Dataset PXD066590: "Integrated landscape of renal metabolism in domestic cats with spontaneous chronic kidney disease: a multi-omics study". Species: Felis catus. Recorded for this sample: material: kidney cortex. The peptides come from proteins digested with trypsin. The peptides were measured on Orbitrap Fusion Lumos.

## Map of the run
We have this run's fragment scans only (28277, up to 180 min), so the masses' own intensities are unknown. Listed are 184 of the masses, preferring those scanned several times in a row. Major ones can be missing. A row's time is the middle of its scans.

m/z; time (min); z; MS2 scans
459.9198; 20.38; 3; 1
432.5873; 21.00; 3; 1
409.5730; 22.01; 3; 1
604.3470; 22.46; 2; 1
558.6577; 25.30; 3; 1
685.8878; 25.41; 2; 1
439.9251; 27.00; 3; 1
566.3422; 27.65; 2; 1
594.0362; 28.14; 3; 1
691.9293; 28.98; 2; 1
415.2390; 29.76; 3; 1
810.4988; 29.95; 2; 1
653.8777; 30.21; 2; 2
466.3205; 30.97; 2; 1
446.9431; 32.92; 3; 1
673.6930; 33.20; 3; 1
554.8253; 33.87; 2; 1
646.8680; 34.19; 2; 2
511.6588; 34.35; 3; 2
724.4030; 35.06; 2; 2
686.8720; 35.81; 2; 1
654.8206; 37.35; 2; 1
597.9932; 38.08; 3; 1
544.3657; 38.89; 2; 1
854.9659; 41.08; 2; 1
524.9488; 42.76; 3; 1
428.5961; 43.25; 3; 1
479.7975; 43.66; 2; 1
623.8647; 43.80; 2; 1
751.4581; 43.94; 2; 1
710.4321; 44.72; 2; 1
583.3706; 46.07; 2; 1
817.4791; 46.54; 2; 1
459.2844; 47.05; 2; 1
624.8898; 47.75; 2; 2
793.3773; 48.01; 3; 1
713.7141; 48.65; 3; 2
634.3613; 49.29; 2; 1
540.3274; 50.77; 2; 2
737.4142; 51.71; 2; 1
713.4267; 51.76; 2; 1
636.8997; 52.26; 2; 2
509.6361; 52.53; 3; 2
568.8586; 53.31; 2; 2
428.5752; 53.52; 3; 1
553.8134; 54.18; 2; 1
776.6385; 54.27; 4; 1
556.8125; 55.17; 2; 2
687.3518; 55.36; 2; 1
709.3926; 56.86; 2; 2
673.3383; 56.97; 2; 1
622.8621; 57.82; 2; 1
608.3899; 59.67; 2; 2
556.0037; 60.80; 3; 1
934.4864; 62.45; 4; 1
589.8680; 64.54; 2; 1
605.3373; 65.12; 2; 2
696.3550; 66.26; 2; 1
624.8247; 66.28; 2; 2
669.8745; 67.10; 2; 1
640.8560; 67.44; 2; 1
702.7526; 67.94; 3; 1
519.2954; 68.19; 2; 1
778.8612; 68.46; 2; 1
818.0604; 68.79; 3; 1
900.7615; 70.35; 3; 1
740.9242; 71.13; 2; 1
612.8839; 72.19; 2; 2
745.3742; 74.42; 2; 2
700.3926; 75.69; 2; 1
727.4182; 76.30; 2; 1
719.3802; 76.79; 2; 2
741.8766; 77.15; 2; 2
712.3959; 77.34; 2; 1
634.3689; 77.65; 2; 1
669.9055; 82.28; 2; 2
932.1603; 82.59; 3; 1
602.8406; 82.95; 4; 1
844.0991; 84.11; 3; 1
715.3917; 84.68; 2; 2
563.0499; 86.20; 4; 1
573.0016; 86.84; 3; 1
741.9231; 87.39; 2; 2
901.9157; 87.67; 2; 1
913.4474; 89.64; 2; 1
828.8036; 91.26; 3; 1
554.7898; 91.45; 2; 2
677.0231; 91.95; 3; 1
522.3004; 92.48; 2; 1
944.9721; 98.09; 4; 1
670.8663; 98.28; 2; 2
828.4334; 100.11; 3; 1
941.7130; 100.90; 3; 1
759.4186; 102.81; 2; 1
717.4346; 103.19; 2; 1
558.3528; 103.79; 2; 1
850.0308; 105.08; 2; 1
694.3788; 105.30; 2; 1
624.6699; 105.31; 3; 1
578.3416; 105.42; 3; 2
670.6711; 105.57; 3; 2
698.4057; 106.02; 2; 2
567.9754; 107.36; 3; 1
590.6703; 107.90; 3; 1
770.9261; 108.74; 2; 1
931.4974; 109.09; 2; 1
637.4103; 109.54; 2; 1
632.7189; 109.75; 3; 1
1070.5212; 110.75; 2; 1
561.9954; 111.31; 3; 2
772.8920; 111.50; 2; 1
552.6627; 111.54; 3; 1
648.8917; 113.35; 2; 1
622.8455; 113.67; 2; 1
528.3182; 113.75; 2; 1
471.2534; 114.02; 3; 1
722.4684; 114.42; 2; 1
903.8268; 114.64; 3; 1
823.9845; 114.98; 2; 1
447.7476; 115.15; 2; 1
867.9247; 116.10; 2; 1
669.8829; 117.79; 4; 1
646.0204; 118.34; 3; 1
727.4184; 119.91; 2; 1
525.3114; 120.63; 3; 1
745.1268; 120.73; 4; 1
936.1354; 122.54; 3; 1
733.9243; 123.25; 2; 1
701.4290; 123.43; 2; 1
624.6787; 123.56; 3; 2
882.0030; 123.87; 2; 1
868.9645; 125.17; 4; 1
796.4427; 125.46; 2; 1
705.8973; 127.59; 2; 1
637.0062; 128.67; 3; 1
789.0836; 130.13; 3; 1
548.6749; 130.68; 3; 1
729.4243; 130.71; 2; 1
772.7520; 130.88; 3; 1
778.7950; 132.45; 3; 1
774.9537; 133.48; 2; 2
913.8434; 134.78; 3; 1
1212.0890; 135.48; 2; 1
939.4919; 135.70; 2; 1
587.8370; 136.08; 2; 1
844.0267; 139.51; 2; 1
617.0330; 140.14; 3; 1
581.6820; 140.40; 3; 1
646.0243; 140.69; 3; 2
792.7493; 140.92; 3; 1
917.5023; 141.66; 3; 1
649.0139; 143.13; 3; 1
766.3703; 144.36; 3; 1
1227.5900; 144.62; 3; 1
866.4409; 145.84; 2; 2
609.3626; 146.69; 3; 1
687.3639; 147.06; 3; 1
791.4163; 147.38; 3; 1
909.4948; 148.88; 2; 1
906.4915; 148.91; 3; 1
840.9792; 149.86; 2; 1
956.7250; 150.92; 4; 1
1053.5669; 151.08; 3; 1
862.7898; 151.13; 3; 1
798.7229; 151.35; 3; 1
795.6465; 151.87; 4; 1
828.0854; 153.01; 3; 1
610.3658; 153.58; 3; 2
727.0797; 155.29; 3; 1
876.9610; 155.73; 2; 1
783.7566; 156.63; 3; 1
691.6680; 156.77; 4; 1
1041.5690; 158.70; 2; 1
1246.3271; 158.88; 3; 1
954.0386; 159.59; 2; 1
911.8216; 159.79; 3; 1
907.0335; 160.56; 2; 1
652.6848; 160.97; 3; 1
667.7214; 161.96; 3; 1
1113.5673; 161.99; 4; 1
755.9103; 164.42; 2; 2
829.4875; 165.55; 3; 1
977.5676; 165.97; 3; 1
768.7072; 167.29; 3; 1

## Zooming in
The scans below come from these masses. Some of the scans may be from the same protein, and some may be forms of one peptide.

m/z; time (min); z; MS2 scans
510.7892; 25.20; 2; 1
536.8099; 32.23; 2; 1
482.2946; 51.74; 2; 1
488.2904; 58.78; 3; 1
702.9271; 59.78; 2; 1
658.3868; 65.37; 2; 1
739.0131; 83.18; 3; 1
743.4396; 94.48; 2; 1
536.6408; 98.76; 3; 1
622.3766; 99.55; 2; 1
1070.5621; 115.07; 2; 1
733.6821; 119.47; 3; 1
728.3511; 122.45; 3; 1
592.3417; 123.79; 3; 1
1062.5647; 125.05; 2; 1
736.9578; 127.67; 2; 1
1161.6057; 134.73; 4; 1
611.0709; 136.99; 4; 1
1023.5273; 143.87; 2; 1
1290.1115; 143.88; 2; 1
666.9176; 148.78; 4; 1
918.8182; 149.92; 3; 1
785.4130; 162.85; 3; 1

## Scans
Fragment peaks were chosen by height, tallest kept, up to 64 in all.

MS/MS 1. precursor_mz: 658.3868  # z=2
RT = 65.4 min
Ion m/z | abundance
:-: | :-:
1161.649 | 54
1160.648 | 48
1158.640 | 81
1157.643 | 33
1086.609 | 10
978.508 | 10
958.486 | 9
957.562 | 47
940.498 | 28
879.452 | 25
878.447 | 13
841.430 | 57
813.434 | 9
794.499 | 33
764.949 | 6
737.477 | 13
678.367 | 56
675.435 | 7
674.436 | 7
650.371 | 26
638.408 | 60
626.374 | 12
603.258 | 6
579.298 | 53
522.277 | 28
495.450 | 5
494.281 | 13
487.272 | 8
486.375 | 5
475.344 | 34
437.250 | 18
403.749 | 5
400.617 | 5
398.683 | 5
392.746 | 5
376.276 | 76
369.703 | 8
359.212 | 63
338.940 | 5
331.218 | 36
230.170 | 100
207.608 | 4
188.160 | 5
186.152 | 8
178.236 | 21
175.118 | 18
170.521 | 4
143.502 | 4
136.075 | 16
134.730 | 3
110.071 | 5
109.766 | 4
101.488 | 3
Call: [TMT6plex]-EYGVYVK[TMT6plex]
Confidence in the match: 0.99
Protein: Haptoglobin (E3UTY9)
Explained peaks: 376.276 -> y1, 475.344 -> y2, 638.408 -> y3, 737.477 -> y4, 794.499 -> y5, 957.562 -> y6, 359.212 -> b1, 522.277 -> b2, 579.298 -> b3, 678.367 -> b4, 841.430 -> b5, 940.498 -> b6, 331.218 -> a1, 494.281 -> a2, 650.371 -> a4, 813.434 -> a5, 136.075 -> imm(Y), 230.170 -> tag ion

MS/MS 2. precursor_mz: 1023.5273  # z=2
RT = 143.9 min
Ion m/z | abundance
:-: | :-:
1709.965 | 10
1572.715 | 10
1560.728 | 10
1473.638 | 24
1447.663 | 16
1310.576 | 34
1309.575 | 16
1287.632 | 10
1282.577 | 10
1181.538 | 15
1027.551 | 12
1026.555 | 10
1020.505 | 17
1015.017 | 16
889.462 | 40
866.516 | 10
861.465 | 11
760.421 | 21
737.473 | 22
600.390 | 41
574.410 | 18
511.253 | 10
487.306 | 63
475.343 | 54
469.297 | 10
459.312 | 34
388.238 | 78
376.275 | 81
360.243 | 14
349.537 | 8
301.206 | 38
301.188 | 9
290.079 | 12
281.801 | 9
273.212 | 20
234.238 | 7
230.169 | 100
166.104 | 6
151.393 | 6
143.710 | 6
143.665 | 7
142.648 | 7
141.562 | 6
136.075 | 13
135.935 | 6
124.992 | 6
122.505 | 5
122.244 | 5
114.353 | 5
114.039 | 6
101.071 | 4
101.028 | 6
Call: [TMT6plex]-ASVLC[Carbamidomethyl]EMC[Carbamidomethyl]EYVVK[TMT6plex]
Confidence in the match: 0.99
Protein: Prosaposin (PSAP, A0ABI7YHN0)
Explained peaks: 376.275 -> y1, 475.343 -> y2, 574.410 -> y3, 737.473 -> y4, 866.516 -> y5, 1026.555 -> y6, 301.206 -> b1, 388.238 -> b2, 487.306 -> b3, 600.390 -> b4, 760.421 -> b5, 889.462 -> b6, 1020.505 -> b7, 1309.575 -> b9, 469.297 -> b3-H2O, 273.212 -> a1, 360.243 -> a2, 459.312 -> a3, 861.465 -> a6, 1015.017 -> precursor-NH3(2+), 290.079 -> internal C[Carbamidomethyl]E, 136.075 -> imm(Y), 230.169 -> tag ion, 1027.551 -> y6 M+1

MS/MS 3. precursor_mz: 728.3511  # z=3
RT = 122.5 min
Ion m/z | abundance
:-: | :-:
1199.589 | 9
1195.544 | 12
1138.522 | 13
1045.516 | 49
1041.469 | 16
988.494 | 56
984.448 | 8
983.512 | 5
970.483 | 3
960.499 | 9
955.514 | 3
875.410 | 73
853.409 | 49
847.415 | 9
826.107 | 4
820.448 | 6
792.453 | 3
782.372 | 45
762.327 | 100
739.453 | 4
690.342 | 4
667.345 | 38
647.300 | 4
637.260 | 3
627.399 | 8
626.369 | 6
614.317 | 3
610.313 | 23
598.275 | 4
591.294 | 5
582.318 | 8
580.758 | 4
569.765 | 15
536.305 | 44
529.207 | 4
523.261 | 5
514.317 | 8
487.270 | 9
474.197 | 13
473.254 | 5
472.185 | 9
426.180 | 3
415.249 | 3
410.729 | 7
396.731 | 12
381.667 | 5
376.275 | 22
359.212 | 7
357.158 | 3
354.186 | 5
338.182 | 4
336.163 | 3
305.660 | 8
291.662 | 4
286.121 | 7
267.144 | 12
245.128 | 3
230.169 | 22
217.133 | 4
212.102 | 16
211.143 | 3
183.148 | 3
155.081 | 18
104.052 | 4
Call: [TMT6plex]-EQC[Carbamidomethyl]DLLGPGMADMC[Carbamidomethyl]K[TMT6plex]
Confidence in the match: 0.99
Protein: Prosaposin (PSAP, A0ABI7YHN0)
Explained peaks: 376.275 -> y1, 536.305 -> y2, 667.345 -> y3, 782.372 -> y4, 853.409 -> y5, 984.448 -> y6, 1041.469 -> y7, 1138.522 -> y8, 569.765 -> y8(2+), 1195.544 -> y9, 598.275 -> y9(2+), 359.212 -> b1, 487.270 -> b2, 647.300 -> b3, 762.327 -> b4, 875.410 -> b5, 988.494 -> b6, 1045.516 -> b7, 1199.589 -> b9, 970.483 -> b6-H2O, 847.415 -> a5, 960.499 -> a6, 155.081 -> internal GP, 212.102 -> internal GPG, 286.121 -> internal PGM, 357.158 -> internal PGMA, 472.185 -> internal PGMAD, 104.052 -> imm(M), 230.169 -> tag ion

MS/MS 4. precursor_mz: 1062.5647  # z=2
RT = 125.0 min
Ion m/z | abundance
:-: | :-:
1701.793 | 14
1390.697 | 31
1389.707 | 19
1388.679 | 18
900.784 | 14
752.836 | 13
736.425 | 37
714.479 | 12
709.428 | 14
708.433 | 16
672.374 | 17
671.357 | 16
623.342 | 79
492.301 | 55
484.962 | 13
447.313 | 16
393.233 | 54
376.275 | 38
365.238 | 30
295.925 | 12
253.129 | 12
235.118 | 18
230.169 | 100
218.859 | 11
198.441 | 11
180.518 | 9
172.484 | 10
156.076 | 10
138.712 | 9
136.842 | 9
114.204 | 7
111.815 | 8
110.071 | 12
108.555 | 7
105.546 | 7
Call: [TMT6plex]-YVMLPVADQENC[Carbamidomethyl]VK[TMT6plex]
Confidence in the match: 0.90
Protein: Haptoglobin (E3UTY9)
Explained peaks: 376.275 -> y1, 393.233 -> b1, 492.301 -> b2, 623.342 -> b3, 736.425 -> b4, 365.238 -> a1, 708.433 -> a4, 230.169 -> tag ion

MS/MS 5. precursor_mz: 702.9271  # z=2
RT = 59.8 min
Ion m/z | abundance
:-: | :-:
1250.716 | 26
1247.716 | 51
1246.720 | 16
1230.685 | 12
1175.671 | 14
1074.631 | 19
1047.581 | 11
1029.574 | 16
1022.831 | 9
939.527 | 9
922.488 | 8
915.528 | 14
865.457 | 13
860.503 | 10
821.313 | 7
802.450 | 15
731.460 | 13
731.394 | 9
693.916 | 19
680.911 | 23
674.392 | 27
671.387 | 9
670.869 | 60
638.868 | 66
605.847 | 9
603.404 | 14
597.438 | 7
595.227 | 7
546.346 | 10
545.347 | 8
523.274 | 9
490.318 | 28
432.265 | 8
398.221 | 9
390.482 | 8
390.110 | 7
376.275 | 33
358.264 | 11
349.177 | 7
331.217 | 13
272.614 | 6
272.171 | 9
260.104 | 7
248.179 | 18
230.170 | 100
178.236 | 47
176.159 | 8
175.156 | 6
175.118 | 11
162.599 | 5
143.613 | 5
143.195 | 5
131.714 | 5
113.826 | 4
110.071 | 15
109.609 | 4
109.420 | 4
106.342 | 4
Call: [TMT6plex]-TTLEQLNK[TMT6plex]
Confidence in the match: 0.99
Protein: Acetyl-CoA acyltransferase 2 (ACAA2, A0ABI7Y556)
Explained peaks: 376.275 -> y1, 490.318 -> y2, 603.404 -> y3, 731.460 -> y4, 860.503 -> y5, 1074.631 -> y7, 331.217 -> b1, 432.265 -> b2, 545.347 -> b3, 674.392 -> b4, 802.450 -> b5, 915.528 -> b6, 1029.574 -> b7, 358.264 -> y1-H2O, 693.916 -> precursor-H2O(2+), 230.170 -> tag ion

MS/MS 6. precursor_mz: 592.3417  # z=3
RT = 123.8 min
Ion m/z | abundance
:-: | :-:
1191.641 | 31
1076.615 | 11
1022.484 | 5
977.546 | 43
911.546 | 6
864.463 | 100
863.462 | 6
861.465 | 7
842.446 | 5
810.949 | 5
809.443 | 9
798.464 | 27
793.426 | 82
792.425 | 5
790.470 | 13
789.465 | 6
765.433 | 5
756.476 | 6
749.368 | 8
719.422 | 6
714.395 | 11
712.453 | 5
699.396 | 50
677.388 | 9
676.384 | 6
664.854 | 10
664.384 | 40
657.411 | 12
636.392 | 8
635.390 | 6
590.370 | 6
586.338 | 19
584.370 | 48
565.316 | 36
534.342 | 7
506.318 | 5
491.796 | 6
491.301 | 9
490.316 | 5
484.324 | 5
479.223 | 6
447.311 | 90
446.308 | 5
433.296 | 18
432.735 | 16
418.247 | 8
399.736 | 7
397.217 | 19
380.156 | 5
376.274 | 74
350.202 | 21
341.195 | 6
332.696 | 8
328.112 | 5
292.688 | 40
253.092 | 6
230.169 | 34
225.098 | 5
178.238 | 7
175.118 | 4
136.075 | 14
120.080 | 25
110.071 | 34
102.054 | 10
Call: [TMT6plex]-STFVEALVDHAK[TMT6plex]
Confidence in the match: 0.99
Protein: Prosaposin (PSAP, A0ABI7YHN0)
Explained peaks: 376.274 -> y1, 447.311 -> y2, 584.370 -> y3, 292.688 -> y3(2+), 699.396 -> y4, 350.202 -> y4(2+), 798.464 -> y5, 399.736 -> y5(2+), 911.546 -> y6, 491.796 -> y7(2+), 418.247 -> b2, 565.316 -> b3, 664.384 -> b4, 793.426 -> b5, 864.463 -> b6, 977.546 -> b7, 1076.615 -> b8, 1191.641 -> b9, 664.854 -> b10(2+), 341.195 -> y4-H2O(2+), 636.392 -> a4, 765.433 -> a5, 586.338 -> precursor-H2O(3+), 225.098 -> internal DH-CO, 253.092 -> internal DH, 102.054 -> imm(E), 110.071 -> imm(H), 120.080 -> imm(F), 230.169 -> tag ion

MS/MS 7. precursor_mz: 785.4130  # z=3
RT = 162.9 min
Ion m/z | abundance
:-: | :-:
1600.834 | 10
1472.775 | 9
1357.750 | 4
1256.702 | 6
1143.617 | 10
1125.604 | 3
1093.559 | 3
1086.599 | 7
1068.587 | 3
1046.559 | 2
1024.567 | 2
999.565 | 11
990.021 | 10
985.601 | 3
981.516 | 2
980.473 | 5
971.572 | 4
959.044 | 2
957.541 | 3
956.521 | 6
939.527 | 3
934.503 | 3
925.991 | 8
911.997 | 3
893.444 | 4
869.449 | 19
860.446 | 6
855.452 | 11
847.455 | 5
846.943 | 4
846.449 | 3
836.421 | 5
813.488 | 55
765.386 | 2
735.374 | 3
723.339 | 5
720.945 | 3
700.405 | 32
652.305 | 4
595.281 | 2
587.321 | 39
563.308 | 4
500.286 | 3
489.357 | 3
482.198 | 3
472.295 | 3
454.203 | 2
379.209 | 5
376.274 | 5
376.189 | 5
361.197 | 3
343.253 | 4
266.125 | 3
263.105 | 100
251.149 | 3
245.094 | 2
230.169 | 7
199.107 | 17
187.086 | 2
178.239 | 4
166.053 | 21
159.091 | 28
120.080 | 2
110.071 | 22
Call: [TMT6plex]-LEDILWSGLTDQHIQLPM[Oxidation]
Confidence in the match: 0.99
Protein: Acetyl-CoA acyltransferase 2 (ACAA2, A0ABI7Y556)
Explained peaks: 166.053 -> y1, 263.105 -> y2, 376.189 -> y3, 343.253 -> b1, 472.295 -> b2, 587.321 -> b3, 700.405 -> b4, 813.488 -> b5, 999.565 -> b6, 1086.599 -> b7, 1143.617 -> b8, 1256.702 -> b9, 1357.750 -> b10, 1472.775 -> b11, 1600.834 -> b12, 869.449 -> b13(2+), 925.991 -> b14(2+), 990.021 -> b15(2+), 1046.559 -> b16(2+), 199.107 -> y2-CH4SO, 245.094 -> y2-H2O, 1068.587 -> b7-H2O, 1125.604 -> b8-H2O, 860.446 -> b13-H2O(2+), 981.516 -> b15-NH3(2+), 971.572 -> a6, 251.149 -> internal HI, 266.125 -> internal QH, 379.209 -> internal QHI, 482.198 -> internal TDQH, 500.286 -> internal ILWS, 110.071 -> imm(H), 159.091 -> imm(W), 230.169 -> tag ion

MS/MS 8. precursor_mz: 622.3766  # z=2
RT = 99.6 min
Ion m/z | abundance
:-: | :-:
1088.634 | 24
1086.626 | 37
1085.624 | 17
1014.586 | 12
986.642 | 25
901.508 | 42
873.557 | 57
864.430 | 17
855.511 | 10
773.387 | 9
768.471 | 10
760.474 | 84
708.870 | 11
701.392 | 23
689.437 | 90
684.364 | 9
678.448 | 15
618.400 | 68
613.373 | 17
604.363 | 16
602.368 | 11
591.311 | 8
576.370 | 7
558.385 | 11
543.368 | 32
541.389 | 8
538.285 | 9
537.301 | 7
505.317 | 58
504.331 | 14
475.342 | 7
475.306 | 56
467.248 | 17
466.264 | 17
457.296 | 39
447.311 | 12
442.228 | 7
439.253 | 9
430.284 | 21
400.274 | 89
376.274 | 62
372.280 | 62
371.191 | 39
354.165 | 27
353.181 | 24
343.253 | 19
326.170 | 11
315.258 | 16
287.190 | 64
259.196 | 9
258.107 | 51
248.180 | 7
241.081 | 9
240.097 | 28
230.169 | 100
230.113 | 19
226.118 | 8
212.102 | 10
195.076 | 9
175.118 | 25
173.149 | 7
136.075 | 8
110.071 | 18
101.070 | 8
Call: QEILAALEK[TMT6plex]
Confidence in the match: 0.99
Protein: Prosaposin (PSAP, A0ABI7YHN0)
Explained peaks: 376.274 -> y1, 505.317 -> y2, 618.400 -> y3, 689.437 -> y4, 760.474 -> y5, 873.557 -> y6, 986.642 -> y7, 258.107 -> b2, 371.191 -> b3, 240.097 -> b2-H2O, 241.081 -> b2-NH3, 353.181 -> b3-H2O, 354.165 -> b3-NH3, 466.264 -> b4-H2O, 467.248 -> b4-NH3, 537.301 -> b5-H2O, 538.285 -> b5-NH3, 101.070 -> a1, 230.113 -> a2, 613.373 -> precursor-H2O(2+), 230.169 -> tag ion

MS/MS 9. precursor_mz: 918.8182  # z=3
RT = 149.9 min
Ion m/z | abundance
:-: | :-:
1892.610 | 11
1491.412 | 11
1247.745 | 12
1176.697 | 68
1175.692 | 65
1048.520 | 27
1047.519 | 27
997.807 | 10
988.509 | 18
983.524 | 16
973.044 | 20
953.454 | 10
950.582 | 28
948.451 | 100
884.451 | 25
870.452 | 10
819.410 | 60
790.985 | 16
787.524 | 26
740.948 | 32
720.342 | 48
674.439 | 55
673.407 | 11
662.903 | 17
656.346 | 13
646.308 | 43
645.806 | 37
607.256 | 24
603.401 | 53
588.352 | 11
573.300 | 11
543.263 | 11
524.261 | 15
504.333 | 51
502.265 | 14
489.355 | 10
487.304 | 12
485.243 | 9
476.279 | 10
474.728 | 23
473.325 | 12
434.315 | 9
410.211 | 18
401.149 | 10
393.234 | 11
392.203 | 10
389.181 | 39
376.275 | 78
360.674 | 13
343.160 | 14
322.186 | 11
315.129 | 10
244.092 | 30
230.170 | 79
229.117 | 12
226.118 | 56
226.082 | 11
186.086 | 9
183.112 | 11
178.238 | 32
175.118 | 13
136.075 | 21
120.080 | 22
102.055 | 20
Call: [TMT6plex]-DM[Oxidation]DLVEVNEAFAPQYLAVQK[TMT6plex]
Confidence in the match: 0.99
Protein: Acetyl-CoA acyltransferase 2 (ACAA2, A0ABI7Y556)
Explained peaks: 376.275 -> y1, 504.333 -> y2, 603.401 -> y3, 674.439 -> y4, 787.524 -> y5, 950.582 -> y6, 1175.692 -> y8, 588.352 -> y8(2+), 607.256 -> b3, 720.342 -> b4, 819.410 -> b5, 948.451 -> b6, 1047.519 -> b7, 487.304 -> y2-NH3, 543.263 -> b3-CH4SO, 656.346 -> b4-CH4SO, 884.451 -> b6-CH4SO, 983.524 -> b7-CH4SO, 226.082 -> internal NE-H2O, 226.118 -> internal PQ, 229.117 -> internal DL, 244.092 -> internal NE, 315.129 -> internal NEA, 343.160 -> internal EVN, 389.181 -> internal PQY, 502.265 -> internal PQYL, 573.300 -> internal PQYLA, 102.055 -> imm(E), 120.080 -> imm(F), 136.075 -> imm(Y), 230.170 -> tag ion, 1048.520 -> b7 M+1, 1176.697 -> y8 M+1

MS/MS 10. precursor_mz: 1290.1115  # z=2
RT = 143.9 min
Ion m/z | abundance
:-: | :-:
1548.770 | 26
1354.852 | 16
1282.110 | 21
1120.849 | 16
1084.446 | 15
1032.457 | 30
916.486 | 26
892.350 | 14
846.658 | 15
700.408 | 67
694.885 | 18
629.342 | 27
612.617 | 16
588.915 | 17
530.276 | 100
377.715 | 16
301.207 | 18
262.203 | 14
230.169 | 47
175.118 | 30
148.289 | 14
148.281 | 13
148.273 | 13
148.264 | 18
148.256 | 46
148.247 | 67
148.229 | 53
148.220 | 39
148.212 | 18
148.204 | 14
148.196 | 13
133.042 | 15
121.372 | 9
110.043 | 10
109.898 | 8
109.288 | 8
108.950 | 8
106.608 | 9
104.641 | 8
Call: [TMT6plex]-AGGDVC[Carbamidomethyl]QDC[Carbamidomethyl]IQMVTDIQNAVR
Confidence in the match: 0.90
Protein: Prosaposin (PSAP, A0ABI7YHN0)
Explained peaks: 175.118 -> y1, 700.408 -> y6, 916.486 -> y8, 301.207 -> b1, 530.276 -> b4, 629.342 -> b5, 1032.457 -> b8, 133.042 -> imm(C(cam)), 230.169 -> tag ion

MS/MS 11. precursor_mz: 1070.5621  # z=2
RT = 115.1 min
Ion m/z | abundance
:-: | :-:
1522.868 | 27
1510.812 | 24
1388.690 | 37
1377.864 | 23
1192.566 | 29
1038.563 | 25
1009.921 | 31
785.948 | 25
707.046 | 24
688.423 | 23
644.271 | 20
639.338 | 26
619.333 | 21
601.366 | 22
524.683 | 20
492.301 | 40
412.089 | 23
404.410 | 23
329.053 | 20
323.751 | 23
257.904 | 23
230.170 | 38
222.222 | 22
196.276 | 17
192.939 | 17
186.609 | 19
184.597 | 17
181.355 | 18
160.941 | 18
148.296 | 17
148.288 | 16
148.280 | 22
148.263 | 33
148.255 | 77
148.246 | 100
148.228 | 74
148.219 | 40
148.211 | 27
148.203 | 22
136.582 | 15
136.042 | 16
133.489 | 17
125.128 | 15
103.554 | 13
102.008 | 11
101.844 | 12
Call: [TMT6plex]-YVM[Oxidation]LPVADQENC[Carbamidomethyl]VK[TMT6plex]
Confidence in the match: 0.90
Protein: Haptoglobin (E3UTY9)
Explained peaks: 1192.566 -> y8, 1388.690 -> y10, 492.301 -> b2, 639.338 -> b3, 688.423 -> b4-CH4SO, 1038.563 -> precursor-CH4SO(2+), 230.170 -> tag ion

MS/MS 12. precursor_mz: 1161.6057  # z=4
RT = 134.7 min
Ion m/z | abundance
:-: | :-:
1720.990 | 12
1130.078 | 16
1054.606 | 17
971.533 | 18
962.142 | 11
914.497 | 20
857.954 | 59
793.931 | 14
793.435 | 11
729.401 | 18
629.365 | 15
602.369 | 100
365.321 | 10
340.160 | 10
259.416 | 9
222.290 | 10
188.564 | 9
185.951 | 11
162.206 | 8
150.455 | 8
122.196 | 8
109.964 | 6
Call: [TMT6plex]-K[TMT6plex]QQGLEDAEQELLSDDASSVSQIQSQTQSPQNIPEK[TMT6plex]
Confidence in the match: 0.60
Protein: Class II aldolase/adducin N-terminal domain-containing protein (ADD3, A0ABI7W459), if the peptide is right
Explained peaks: 602.369 -> y3, 1054.606 -> y7, 629.365 -> b7(2+), 729.401 -> b9(2+), 793.435 -> b10(2+), 857.954 -> b11(2+), 914.497 -> b12(2+), 340.160 -> internal PQN, 793.931 -> b10(2+) M+1

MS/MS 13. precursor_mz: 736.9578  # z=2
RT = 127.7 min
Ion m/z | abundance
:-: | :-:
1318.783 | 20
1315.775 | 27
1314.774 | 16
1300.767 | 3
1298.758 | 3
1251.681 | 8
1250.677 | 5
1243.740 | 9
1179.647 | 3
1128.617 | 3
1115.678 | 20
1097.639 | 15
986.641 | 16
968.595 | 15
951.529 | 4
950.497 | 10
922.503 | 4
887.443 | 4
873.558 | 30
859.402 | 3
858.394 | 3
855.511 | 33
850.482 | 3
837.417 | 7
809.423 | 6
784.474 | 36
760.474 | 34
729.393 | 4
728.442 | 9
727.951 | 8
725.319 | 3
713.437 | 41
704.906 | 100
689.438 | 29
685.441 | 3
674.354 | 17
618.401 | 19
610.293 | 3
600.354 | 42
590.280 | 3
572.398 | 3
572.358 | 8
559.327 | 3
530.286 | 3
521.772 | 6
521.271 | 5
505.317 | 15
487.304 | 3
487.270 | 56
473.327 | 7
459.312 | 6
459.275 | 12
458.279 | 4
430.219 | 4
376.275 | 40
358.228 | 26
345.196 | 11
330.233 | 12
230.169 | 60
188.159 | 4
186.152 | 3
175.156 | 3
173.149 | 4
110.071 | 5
Compared with scan 8, this peptide measures about 229.16 Da heavier. Recurring here: scan 8's y1, y2, y3, y4, y5, y6 and y7. Shifted by that mass: that scan's b2 to 487.270, b3 to 600.354.
Call: [TMT6plex]-QEILAALEK[TMT6plex]
Confidence in the match: 0.99
Protein: Prosaposin (PSAP, A0ABI7YHN0)
Explained peaks: 376.275 -> y1, 505.317 -> y2, 618.401 -> y3, 689.438 -> y4, 760.474 -> y5, 873.558 -> y6, 986.641 -> y7, 1115.678 -> y8, 358.228 -> b1, 487.270 -> b2, 600.354 -> b3, 713.437 -> b4, 784.474 -> b5, 855.511 -> b6, 968.595 -> b7, 1097.639 -> b8, 487.304 -> y2-H2O, 330.233 -> a1, 459.275 -> a2, 572.358 -> a3, 685.441 -> a4, 727.951 -> precursor-H2O(2+), 728.442 -> precursor-NH3(2+), 230.169 -> tag ion

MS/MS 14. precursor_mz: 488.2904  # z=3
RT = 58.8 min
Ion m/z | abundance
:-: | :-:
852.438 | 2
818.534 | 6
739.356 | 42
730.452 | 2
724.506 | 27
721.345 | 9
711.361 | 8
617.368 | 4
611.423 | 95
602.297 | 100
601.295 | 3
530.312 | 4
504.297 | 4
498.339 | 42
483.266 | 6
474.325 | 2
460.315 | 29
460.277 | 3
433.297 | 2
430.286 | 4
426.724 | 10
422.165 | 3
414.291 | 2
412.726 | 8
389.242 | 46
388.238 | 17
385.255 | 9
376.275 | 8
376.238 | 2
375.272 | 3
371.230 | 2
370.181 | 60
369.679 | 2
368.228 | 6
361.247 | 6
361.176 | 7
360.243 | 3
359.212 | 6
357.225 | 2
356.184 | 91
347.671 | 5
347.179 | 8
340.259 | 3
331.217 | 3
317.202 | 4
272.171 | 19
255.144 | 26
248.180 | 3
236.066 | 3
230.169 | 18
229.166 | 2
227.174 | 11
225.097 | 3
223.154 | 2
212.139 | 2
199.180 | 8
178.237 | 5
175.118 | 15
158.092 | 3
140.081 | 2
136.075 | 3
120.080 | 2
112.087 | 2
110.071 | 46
Call: [TMT6plex]-EQDHIIIIPR
Confidence in the match: 0.99
Protein: Class II aldolase/adducin N-terminal domain-containing protein (ADD3, A0ABI7W459)
Explained peaks: 175.118 -> y1, 272.171 -> y2, 385.255 -> y3, 498.339 -> y4, 611.423 -> y5, 724.506 -> y6, 359.212 -> b1, 602.297 -> b3, 739.356 -> b4, 370.181 -> b4(2+), 852.438 -> b5, 426.724 -> b5(2+), 483.266 -> b6(2+), 158.092 -> y1-NH3, 255.144 -> y2-NH3, 368.228 -> y3-NH3, 721.345 -> b4-H2O, 361.176 -> b4-H2O(2+), 331.217 -> a1, 711.361 -> a4, 199.180 -> internal II-CO, 227.174 -> internal II, 340.259 -> internal III, 110.071 -> imm(H), 112.087 -> imm(R-NH3), 230.169 -> tag ion

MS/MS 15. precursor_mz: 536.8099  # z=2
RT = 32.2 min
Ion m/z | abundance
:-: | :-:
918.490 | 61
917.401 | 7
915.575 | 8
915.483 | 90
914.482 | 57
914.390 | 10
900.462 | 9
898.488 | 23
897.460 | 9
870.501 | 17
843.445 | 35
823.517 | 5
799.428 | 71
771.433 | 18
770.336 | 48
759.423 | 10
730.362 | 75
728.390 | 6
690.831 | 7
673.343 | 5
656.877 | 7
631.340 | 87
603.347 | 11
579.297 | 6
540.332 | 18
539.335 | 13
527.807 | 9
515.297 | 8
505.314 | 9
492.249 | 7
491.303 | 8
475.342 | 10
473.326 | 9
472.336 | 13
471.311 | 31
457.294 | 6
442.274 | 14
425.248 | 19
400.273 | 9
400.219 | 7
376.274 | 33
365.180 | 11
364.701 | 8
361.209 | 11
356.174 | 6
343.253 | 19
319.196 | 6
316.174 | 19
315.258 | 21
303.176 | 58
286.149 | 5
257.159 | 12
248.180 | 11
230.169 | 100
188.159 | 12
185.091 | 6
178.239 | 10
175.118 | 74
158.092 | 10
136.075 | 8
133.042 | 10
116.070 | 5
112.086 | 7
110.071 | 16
Call: [TMT6plex]-IGAC[Carbamidomethyl]PAVR
Confidence in the match: 0.99
Protein: Prosaposin (PSAP, A0ABI7YHN0)
Explained peaks: 175.118 -> y1, 442.274 -> y4, 673.343 -> y6, 730.362 -> y7, 343.253 -> b1, 400.273 -> b2, 471.311 -> b3, 631.340 -> b4, 728.390 -> b5, 799.428 -> b6, 898.488 -> b7, 158.092 -> y1-NH3, 257.159 -> y2-NH3, 425.248 -> y4-NH3, 315.258 -> a1, 603.347 -> a4, 771.433 -> a6, 870.501 -> a7, 527.807 -> precursor-H2O(2+), 112.086 -> imm(R-NH3), 133.042 -> imm(C(cam)), 230.169 -> tag ion

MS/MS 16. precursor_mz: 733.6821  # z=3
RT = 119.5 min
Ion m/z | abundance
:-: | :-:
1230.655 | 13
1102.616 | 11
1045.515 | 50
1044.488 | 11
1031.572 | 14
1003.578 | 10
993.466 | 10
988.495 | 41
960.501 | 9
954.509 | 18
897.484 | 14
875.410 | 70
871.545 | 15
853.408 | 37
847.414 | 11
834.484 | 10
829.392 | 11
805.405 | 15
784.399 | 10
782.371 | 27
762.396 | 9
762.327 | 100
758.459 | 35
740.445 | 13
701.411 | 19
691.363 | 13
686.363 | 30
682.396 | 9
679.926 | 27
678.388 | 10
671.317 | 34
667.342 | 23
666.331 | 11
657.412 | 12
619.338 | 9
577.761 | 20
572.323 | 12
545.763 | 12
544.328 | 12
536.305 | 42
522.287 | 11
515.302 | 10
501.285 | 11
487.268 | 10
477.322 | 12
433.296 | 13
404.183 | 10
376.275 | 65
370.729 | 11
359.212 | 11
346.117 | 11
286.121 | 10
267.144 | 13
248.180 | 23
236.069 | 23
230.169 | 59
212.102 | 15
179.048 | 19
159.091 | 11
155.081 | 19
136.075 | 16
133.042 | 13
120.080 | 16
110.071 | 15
Against scan 3, this peptide measures about 15.99 Da heavier. The peaks in common include scan 3's b5, b6, b7, y1, y2, y3, y4 and y5. Moved by the same mass, divided by the ion's charge: that scan's y8(2+) to 577.761.
Call: [TMT6plex]-EQC[Carbamidomethyl]DLLGPGM[Oxidation]ADMC[Carbamidomethyl]K[TMT6plex]
Confidence in the match: 0.98
Protein: Prosaposin (PSAP, A0ABI7YHN0)
Explained peaks: 376.275 -> y1, 536.305 -> y2, 667.342 -> y3, 782.371 -> y4, 853.408 -> y5, 577.761 -> y8(2+), 359.212 -> b1, 487.268 -> b2, 762.327 -> b4, 875.410 -> b5, 988.495 -> b6, 1045.515 -> b7, 993.466 -> y7-CH4SO, 545.763 -> y8-CH4SO(2+), 847.414 -> a5, 960.501 -> a6, 212.102 -> internal GPG, 133.042 -> imm(C(cam)), 230.169 -> tag ion

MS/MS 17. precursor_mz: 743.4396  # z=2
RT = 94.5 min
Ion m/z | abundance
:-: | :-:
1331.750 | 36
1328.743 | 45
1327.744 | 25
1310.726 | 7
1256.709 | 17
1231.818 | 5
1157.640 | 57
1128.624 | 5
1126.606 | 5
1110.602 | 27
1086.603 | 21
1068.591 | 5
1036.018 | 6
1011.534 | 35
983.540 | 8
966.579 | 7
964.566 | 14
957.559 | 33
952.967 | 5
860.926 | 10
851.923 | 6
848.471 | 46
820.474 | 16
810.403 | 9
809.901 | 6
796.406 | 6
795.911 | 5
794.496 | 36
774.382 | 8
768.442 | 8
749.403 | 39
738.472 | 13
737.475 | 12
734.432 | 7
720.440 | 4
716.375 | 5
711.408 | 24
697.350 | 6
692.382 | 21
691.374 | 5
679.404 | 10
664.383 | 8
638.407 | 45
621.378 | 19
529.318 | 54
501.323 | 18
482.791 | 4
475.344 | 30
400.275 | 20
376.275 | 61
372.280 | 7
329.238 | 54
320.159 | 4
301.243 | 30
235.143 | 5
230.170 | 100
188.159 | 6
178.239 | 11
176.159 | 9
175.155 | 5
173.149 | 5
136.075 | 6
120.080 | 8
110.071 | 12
Against scan 1, the neutral mass is about 170.11 Da heavier. The peaks in common include scan 1's y1, y2, y3, y4, y5 and y6. Shifted by that mass: scan 1's b1 to 529.318 (b3 here), b2 to 692.382 (b4 here), b3 to 749.403 (b5 here), b4 to 848.471 (b6 here), b5 to 1011.534 (b7 here).
Call: [TMT6plex]-VAEYGVYVK[TMT6plex]
Confidence in the match: 0.99
Protein: Haptoglobin (E3UTY9)
Explained peaks: 376.275 -> y1, 475.344 -> y2, 638.407 -> y3, 737.475 -> y4, 794.496 -> y5, 957.559 -> y6, 1086.603 -> y7, 1157.640 -> y8, 329.238 -> b1, 400.275 -> b2, 529.318 -> b3, 692.382 -> b4, 749.403 -> b5, 848.471 -> b6, 1011.534 -> b7, 1110.602 -> b8, 621.378 -> y3-NH3, 1068.591 -> y7-H2O, 301.243 -> a1, 372.280 -> a2, 501.323 -> a3, 664.383 -> a4, 820.474 -> a6, 983.540 -> a7, 734.432 -> precursor-H2O(2+), 320.159 -> internal YGV, 136.075 -> imm(Y), 230.170 -> tag ion

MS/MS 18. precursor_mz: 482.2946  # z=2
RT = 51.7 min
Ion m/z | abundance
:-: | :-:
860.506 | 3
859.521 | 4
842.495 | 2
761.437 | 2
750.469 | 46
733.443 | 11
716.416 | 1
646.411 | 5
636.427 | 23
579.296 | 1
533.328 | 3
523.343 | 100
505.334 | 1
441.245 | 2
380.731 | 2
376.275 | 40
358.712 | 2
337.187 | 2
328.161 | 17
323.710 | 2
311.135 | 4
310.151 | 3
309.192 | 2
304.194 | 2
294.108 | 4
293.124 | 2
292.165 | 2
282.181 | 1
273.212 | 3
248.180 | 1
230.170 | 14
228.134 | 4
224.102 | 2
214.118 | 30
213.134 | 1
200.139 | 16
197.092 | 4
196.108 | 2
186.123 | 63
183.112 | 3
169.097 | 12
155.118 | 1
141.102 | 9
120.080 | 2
Call: no reliable match

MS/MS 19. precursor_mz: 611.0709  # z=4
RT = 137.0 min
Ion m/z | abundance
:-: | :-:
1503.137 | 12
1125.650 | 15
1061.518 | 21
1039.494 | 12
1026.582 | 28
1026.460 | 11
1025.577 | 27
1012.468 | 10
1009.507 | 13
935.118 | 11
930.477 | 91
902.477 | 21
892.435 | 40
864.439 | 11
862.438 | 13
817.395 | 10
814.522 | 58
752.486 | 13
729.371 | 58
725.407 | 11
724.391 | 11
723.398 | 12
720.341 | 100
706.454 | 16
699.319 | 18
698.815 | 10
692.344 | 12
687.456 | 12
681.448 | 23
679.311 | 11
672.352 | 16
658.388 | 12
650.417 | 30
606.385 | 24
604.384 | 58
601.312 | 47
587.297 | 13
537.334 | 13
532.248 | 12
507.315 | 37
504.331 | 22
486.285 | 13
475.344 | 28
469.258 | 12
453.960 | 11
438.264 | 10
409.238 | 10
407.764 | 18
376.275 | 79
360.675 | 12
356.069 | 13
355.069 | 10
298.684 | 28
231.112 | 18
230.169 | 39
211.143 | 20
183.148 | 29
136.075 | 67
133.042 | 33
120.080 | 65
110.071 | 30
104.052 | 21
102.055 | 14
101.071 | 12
Call: [TMT6plex]-AANDAGYFNNEMVPIEVK[TMT6plex] at M+1
Confidence in the match: 0.99
Protein: Acetyl-CoA acyltransferase 2 (ACAA2, A0ABI7Y556)
Explained peaks: 376.275 -> y1, 475.344 -> y2, 604.384 -> y3, 814.522 -> y5, 407.764 -> y5(2+), 486.285 -> b3, 601.312 -> b4, 672.352 -> b5, 729.371 -> b6, 892.435 -> b7, 1039.494 -> b8, 1061.518 -> y17-H2O(2+), 469.258 -> b3-NH3, 864.439 -> a7, 102.055 -> imm(E), 104.052 -> imm(M), 120.080 -> imm(F), 136.075 -> imm(Y), 230.169 -> tag ion

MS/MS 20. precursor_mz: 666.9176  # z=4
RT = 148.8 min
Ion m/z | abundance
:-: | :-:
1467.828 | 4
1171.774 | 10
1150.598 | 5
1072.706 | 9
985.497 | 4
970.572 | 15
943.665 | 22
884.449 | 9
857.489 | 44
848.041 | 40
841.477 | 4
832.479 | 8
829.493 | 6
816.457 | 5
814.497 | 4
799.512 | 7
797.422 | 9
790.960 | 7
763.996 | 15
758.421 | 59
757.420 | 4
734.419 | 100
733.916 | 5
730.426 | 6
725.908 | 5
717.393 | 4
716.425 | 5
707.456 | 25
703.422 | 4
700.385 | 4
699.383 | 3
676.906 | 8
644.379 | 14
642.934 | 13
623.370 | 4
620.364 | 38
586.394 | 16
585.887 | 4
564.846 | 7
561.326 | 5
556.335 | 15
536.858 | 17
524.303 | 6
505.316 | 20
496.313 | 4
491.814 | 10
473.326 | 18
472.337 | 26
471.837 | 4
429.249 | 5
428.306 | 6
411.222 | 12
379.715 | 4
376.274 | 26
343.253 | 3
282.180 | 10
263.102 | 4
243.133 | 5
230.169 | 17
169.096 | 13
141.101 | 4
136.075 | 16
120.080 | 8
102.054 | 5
Call: [TMT6plex]-VVSENVIPALELVEPIK[TMT6plex]K[TMT6plex]
Confidence in the match: 0.99
Protein: Prosaposin (PSAP, A0ABI7YHN0)
Explained peaks: 376.274 -> y1, 943.665 -> y4, 472.337 -> y4(2+), 1072.706 -> y5, 536.858 -> y5(2+), 1171.774 -> y6, 586.394 -> y6(2+), 642.934 -> y7(2+), 707.456 -> y8(2+), 763.996 -> y9(2+), 799.512 -> y10(2+), 848.041 -> y11(2+), 428.306 -> b2, 644.379 -> b4, 758.421 -> b5, 857.489 -> b6, 970.572 -> b7, 730.426 -> a5, 829.493 -> a6, 141.101 -> internal PA-CO, 169.096 -> internal PA, 243.133 -> internal LE, 282.180 -> internal IPA, 411.222 -> internal PALE, 524.303 -> internal PALEL, 623.370 -> internal PALELV, 102.054 -> imm(E), 230.169 -> tag ion

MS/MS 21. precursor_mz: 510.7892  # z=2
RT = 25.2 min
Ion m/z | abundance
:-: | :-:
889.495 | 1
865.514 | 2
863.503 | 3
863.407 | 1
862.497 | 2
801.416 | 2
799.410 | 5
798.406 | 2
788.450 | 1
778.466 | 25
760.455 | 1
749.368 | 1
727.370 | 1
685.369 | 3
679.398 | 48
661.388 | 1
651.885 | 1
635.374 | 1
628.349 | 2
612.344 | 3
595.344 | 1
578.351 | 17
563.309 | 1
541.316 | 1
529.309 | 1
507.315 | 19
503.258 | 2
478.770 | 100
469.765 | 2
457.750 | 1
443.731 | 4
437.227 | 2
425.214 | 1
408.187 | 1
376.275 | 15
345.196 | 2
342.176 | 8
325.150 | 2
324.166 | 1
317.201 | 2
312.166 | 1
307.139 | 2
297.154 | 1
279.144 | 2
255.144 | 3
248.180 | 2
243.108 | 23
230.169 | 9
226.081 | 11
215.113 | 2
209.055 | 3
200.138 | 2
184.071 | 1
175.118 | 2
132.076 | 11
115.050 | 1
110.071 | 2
Call: NQVTAMK[TMT6plex]
Confidence in the match: 0.99
Protein: Dihydrolipoyl dehydrogenase (DLD, A0ABI7X6D9)
Explained peaks: 376.275 -> y1, 507.315 -> y2, 578.351 -> y3, 679.398 -> y4, 778.466 -> y5, 243.108 -> b2, 342.176 -> b3, 661.388 -> y4-H2O, 760.455 -> y5-H2O, 889.495 -> y6-NH3, 226.081 -> b2-NH3, 324.166 -> b3-H2O, 325.150 -> b3-NH3, 425.214 -> b4-H2O, 215.113 -> a2, 230.169 -> tag ion

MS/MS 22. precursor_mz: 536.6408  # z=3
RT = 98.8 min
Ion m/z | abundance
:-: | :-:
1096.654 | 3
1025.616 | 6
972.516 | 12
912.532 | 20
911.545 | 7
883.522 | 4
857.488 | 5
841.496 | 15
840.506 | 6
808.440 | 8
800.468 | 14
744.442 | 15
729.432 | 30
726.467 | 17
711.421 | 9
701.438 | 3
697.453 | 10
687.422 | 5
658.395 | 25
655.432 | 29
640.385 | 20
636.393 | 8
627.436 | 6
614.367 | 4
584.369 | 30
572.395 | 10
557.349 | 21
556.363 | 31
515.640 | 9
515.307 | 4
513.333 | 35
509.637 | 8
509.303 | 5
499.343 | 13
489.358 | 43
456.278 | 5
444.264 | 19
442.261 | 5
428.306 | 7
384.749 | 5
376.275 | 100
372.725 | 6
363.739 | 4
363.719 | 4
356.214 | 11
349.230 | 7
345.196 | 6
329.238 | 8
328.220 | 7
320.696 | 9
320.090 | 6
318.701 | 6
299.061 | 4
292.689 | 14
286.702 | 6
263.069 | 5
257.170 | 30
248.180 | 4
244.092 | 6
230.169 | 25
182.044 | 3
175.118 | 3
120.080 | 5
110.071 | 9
Call: [TMT6plex]-DVITAAGDM[Oxidation]LK[TMT6plex]
Confidence in the match: 0.99
Protein: Prosaposin (PSAP, A0ABI7YHN0)
Explained peaks: 376.275 -> y1, 489.358 -> y2, 636.393 -> y3, 318.701 -> y3(2+), 808.440 -> y5, 345.196 -> b1, 444.264 -> b2, 557.349 -> b3, 658.395 -> b4, 729.432 -> b5, 800.468 -> b6, 857.488 -> b7, 972.516 -> b8, 572.395 -> y3-CH4SO, 286.702 -> y3-CH4SO(2+), 687.422 -> y4-CH4SO, 744.442 -> y5-CH4SO, 640.385 -> b4-H2O, 711.421 -> b5-H2O, 701.438 -> a5, 515.307 -> precursor-CH4SO(3+), 244.092 -> internal AGD, 320.090 -> internal GDM[Oxidation], 230.169 -> tag ion

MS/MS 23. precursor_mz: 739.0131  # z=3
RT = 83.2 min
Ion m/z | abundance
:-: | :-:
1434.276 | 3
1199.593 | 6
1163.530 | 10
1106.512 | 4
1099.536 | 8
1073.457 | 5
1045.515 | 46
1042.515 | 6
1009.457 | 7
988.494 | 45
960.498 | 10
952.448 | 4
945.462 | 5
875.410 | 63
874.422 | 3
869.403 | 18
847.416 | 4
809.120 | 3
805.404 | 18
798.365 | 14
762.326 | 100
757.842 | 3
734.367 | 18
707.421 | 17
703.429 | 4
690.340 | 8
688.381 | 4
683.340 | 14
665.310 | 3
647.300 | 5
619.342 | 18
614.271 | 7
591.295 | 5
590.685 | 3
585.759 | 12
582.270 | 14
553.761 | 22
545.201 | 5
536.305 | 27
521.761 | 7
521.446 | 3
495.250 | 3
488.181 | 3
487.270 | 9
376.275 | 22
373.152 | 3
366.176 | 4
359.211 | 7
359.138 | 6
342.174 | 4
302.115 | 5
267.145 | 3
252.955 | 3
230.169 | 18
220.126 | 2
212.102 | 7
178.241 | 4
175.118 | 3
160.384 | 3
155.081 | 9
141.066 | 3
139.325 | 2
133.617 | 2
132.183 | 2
Relative to scan 16, the neutral mass is about 15.99 Da heavier. The peaks in common include scan 16's b1, b2, b4, b5, b6, b7, y1 and y2. Moved by the same mass, divided by the ion's charge: scan 16's y3 to 683.340, y4 to 798.365, y5 to 869.403, y8(2+) to 585.759.
Call: [TMT6plex]-EQC[Carbamidomethyl]DLLGPGM[Oxidation]ADM[Oxidation]C[Carbamidomethyl]K[TMT6plex]
Confidence in the match: 0.99
Protein: Prosaposin (PSAP, A0ABI7YHN0)
Explained peaks: 376.275 -> y1, 536.305 -> y2, 683.340 -> y3, 342.174 -> y3(2+), 798.365 -> y4, 869.403 -> y5, 1073.457 -> y7, 585.759 -> y8(2+), 614.271 -> y9(2+), 359.211 -> b1, 487.270 -> b2, 647.300 -> b3, 762.326 -> b4, 875.410 -> b5, 988.494 -> b6, 1045.515 -> b7, 1199.593 -> b9, 619.342 -> y3-CH4SO, 734.367 -> y4-CH4SO, 805.404 -> y5-CH4SO, 1009.457 -> y7-CH4SO, 1106.512 -> y8-CH4SO, 553.761 -> y8-CH4SO(2+), 1163.530 -> y9-CH4SO, 582.270 -> y9-CH4SO(2+), 847.416 -> a5, 960.498 -> a6, 155.081 -> internal GP, 212.102 -> internal GPG, 302.115 -> internal PGM[Oxidation], 359.138 -> internal GPGM[Oxidation], 373.152 -> internal PGM[Oxidation]A, 488.181 -> internal PGM[Oxidation]AD, 230.169 -> tag ion

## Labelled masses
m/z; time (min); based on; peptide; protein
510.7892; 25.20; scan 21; NQVTAMK[TMT6plex]; DLD
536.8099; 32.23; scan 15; [TMT6plex]-IGAC[Carbamidomethyl]PAVR; PSAP
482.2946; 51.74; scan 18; unknown; -
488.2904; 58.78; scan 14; [TMT6plex]-EQDHIIIIPR; ADD3
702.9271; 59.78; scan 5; [TMT6plex]-TTLEQLNK[TMT6plex]; ACAA2
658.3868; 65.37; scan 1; [TMT6plex]-EYGVYVK[TMT6plex]; Haptoglobin (E3UTY9)
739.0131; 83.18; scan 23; [TMT6plex]-EQC[Carbamidomethyl]DLLGPGM[Oxidation]ADM[Oxidation]C[Carbamidomethyl]K[TMT6plex]; PSAP
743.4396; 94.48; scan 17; [TMT6plex]-VAEYGVYVK[TMT6plex]; Haptoglobin (E3UTY9)
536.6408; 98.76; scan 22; [TMT6plex]-DVITAAGDM[Oxidation]LK[TMT6plex]; PSAP
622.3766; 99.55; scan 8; QEILAALEK[TMT6plex]; PSAP
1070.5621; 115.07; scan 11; [TMT6plex]-YVM[Oxidation]LPVADQENC[Carbamidomethyl]VK[TMT6plex]; Haptoglobin (E3UTY9)
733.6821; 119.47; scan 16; [TMT6plex]-EQC[Carbamidomethyl]DLLGPGM[Oxidation]ADMC[Carbamidomethyl]K[TMT6plex]; PSAP
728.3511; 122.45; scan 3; [TMT6plex]-EQC[Carbamidomethyl]DLLGPGMADMC[Carbamidomethyl]K[TMT6plex]; PSAP
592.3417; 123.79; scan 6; [TMT6plex]-STFVEALVDHAK[TMT6plex]; PSAP
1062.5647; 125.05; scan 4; [TMT6plex]-YVMLPVADQENC[Carbamidomethyl]VK[TMT6plex]; Haptoglobin (E3UTY9)
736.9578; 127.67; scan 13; [TMT6plex]-QEILAALEK[TMT6plex]; PSAP
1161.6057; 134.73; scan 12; [TMT6plex]-K[TMT6plex]QQGLEDAEQELLSDDASSVSQIQSQTQSPQNIPEK[TMT6plex] (uncertain); ADD3, if the peptide is right
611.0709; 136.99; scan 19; [TMT6plex]-AANDAGYFNNEMVPIEVK[TMT6plex] at M+1; ACAA2
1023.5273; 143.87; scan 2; [TMT6plex]-ASVLC[Carbamidomethyl]EMC[Carbamidomethyl]EYVVK[TMT6plex]; PSAP
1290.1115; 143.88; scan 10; [TMT6plex]-AGGDVC[Carbamidomethyl]QDC[Carbamidomethyl]IQMVTDIQNAVR; PSAP
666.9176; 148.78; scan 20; [TMT6plex]-VVSENVIPALELVEPIK[TMT6plex]K[TMT6plex]; PSAP
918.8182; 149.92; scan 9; [TMT6plex]-DM[Oxidation]DLVEVNEAFAPQYLAVQK[TMT6plex]; ACAA2
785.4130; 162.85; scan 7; [TMT6plex]-LEDILWSGLTDQHIQLPM[Oxidation]; ACAA2

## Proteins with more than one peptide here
- Scans 1, 4, 11 and 17: 3 peptides of Haptoglobin (E3UTY9). These scans cover residues 239-252 and 324-332 of its 347 residues.
- Scans 2, 3, 6, 8, 10, 13, 15, 16, 20, 22 and 23: 8 peptides of Prosaposin (PSAP, A0ABI7YHN0). These scans cover residues 115-125, 240-260, 263-289, 334-351, 358-370, 477-485 and 526-533 of its 571 residues.
- Scans 5, 7, 9 and 19: 4 peptides of Acetyl-CoA acyltransferase 2 (ACAA2, A0ABI7Y556). These scans cover residues 144-161, 192-209, 227-234 and 313-332 of its 397 residues.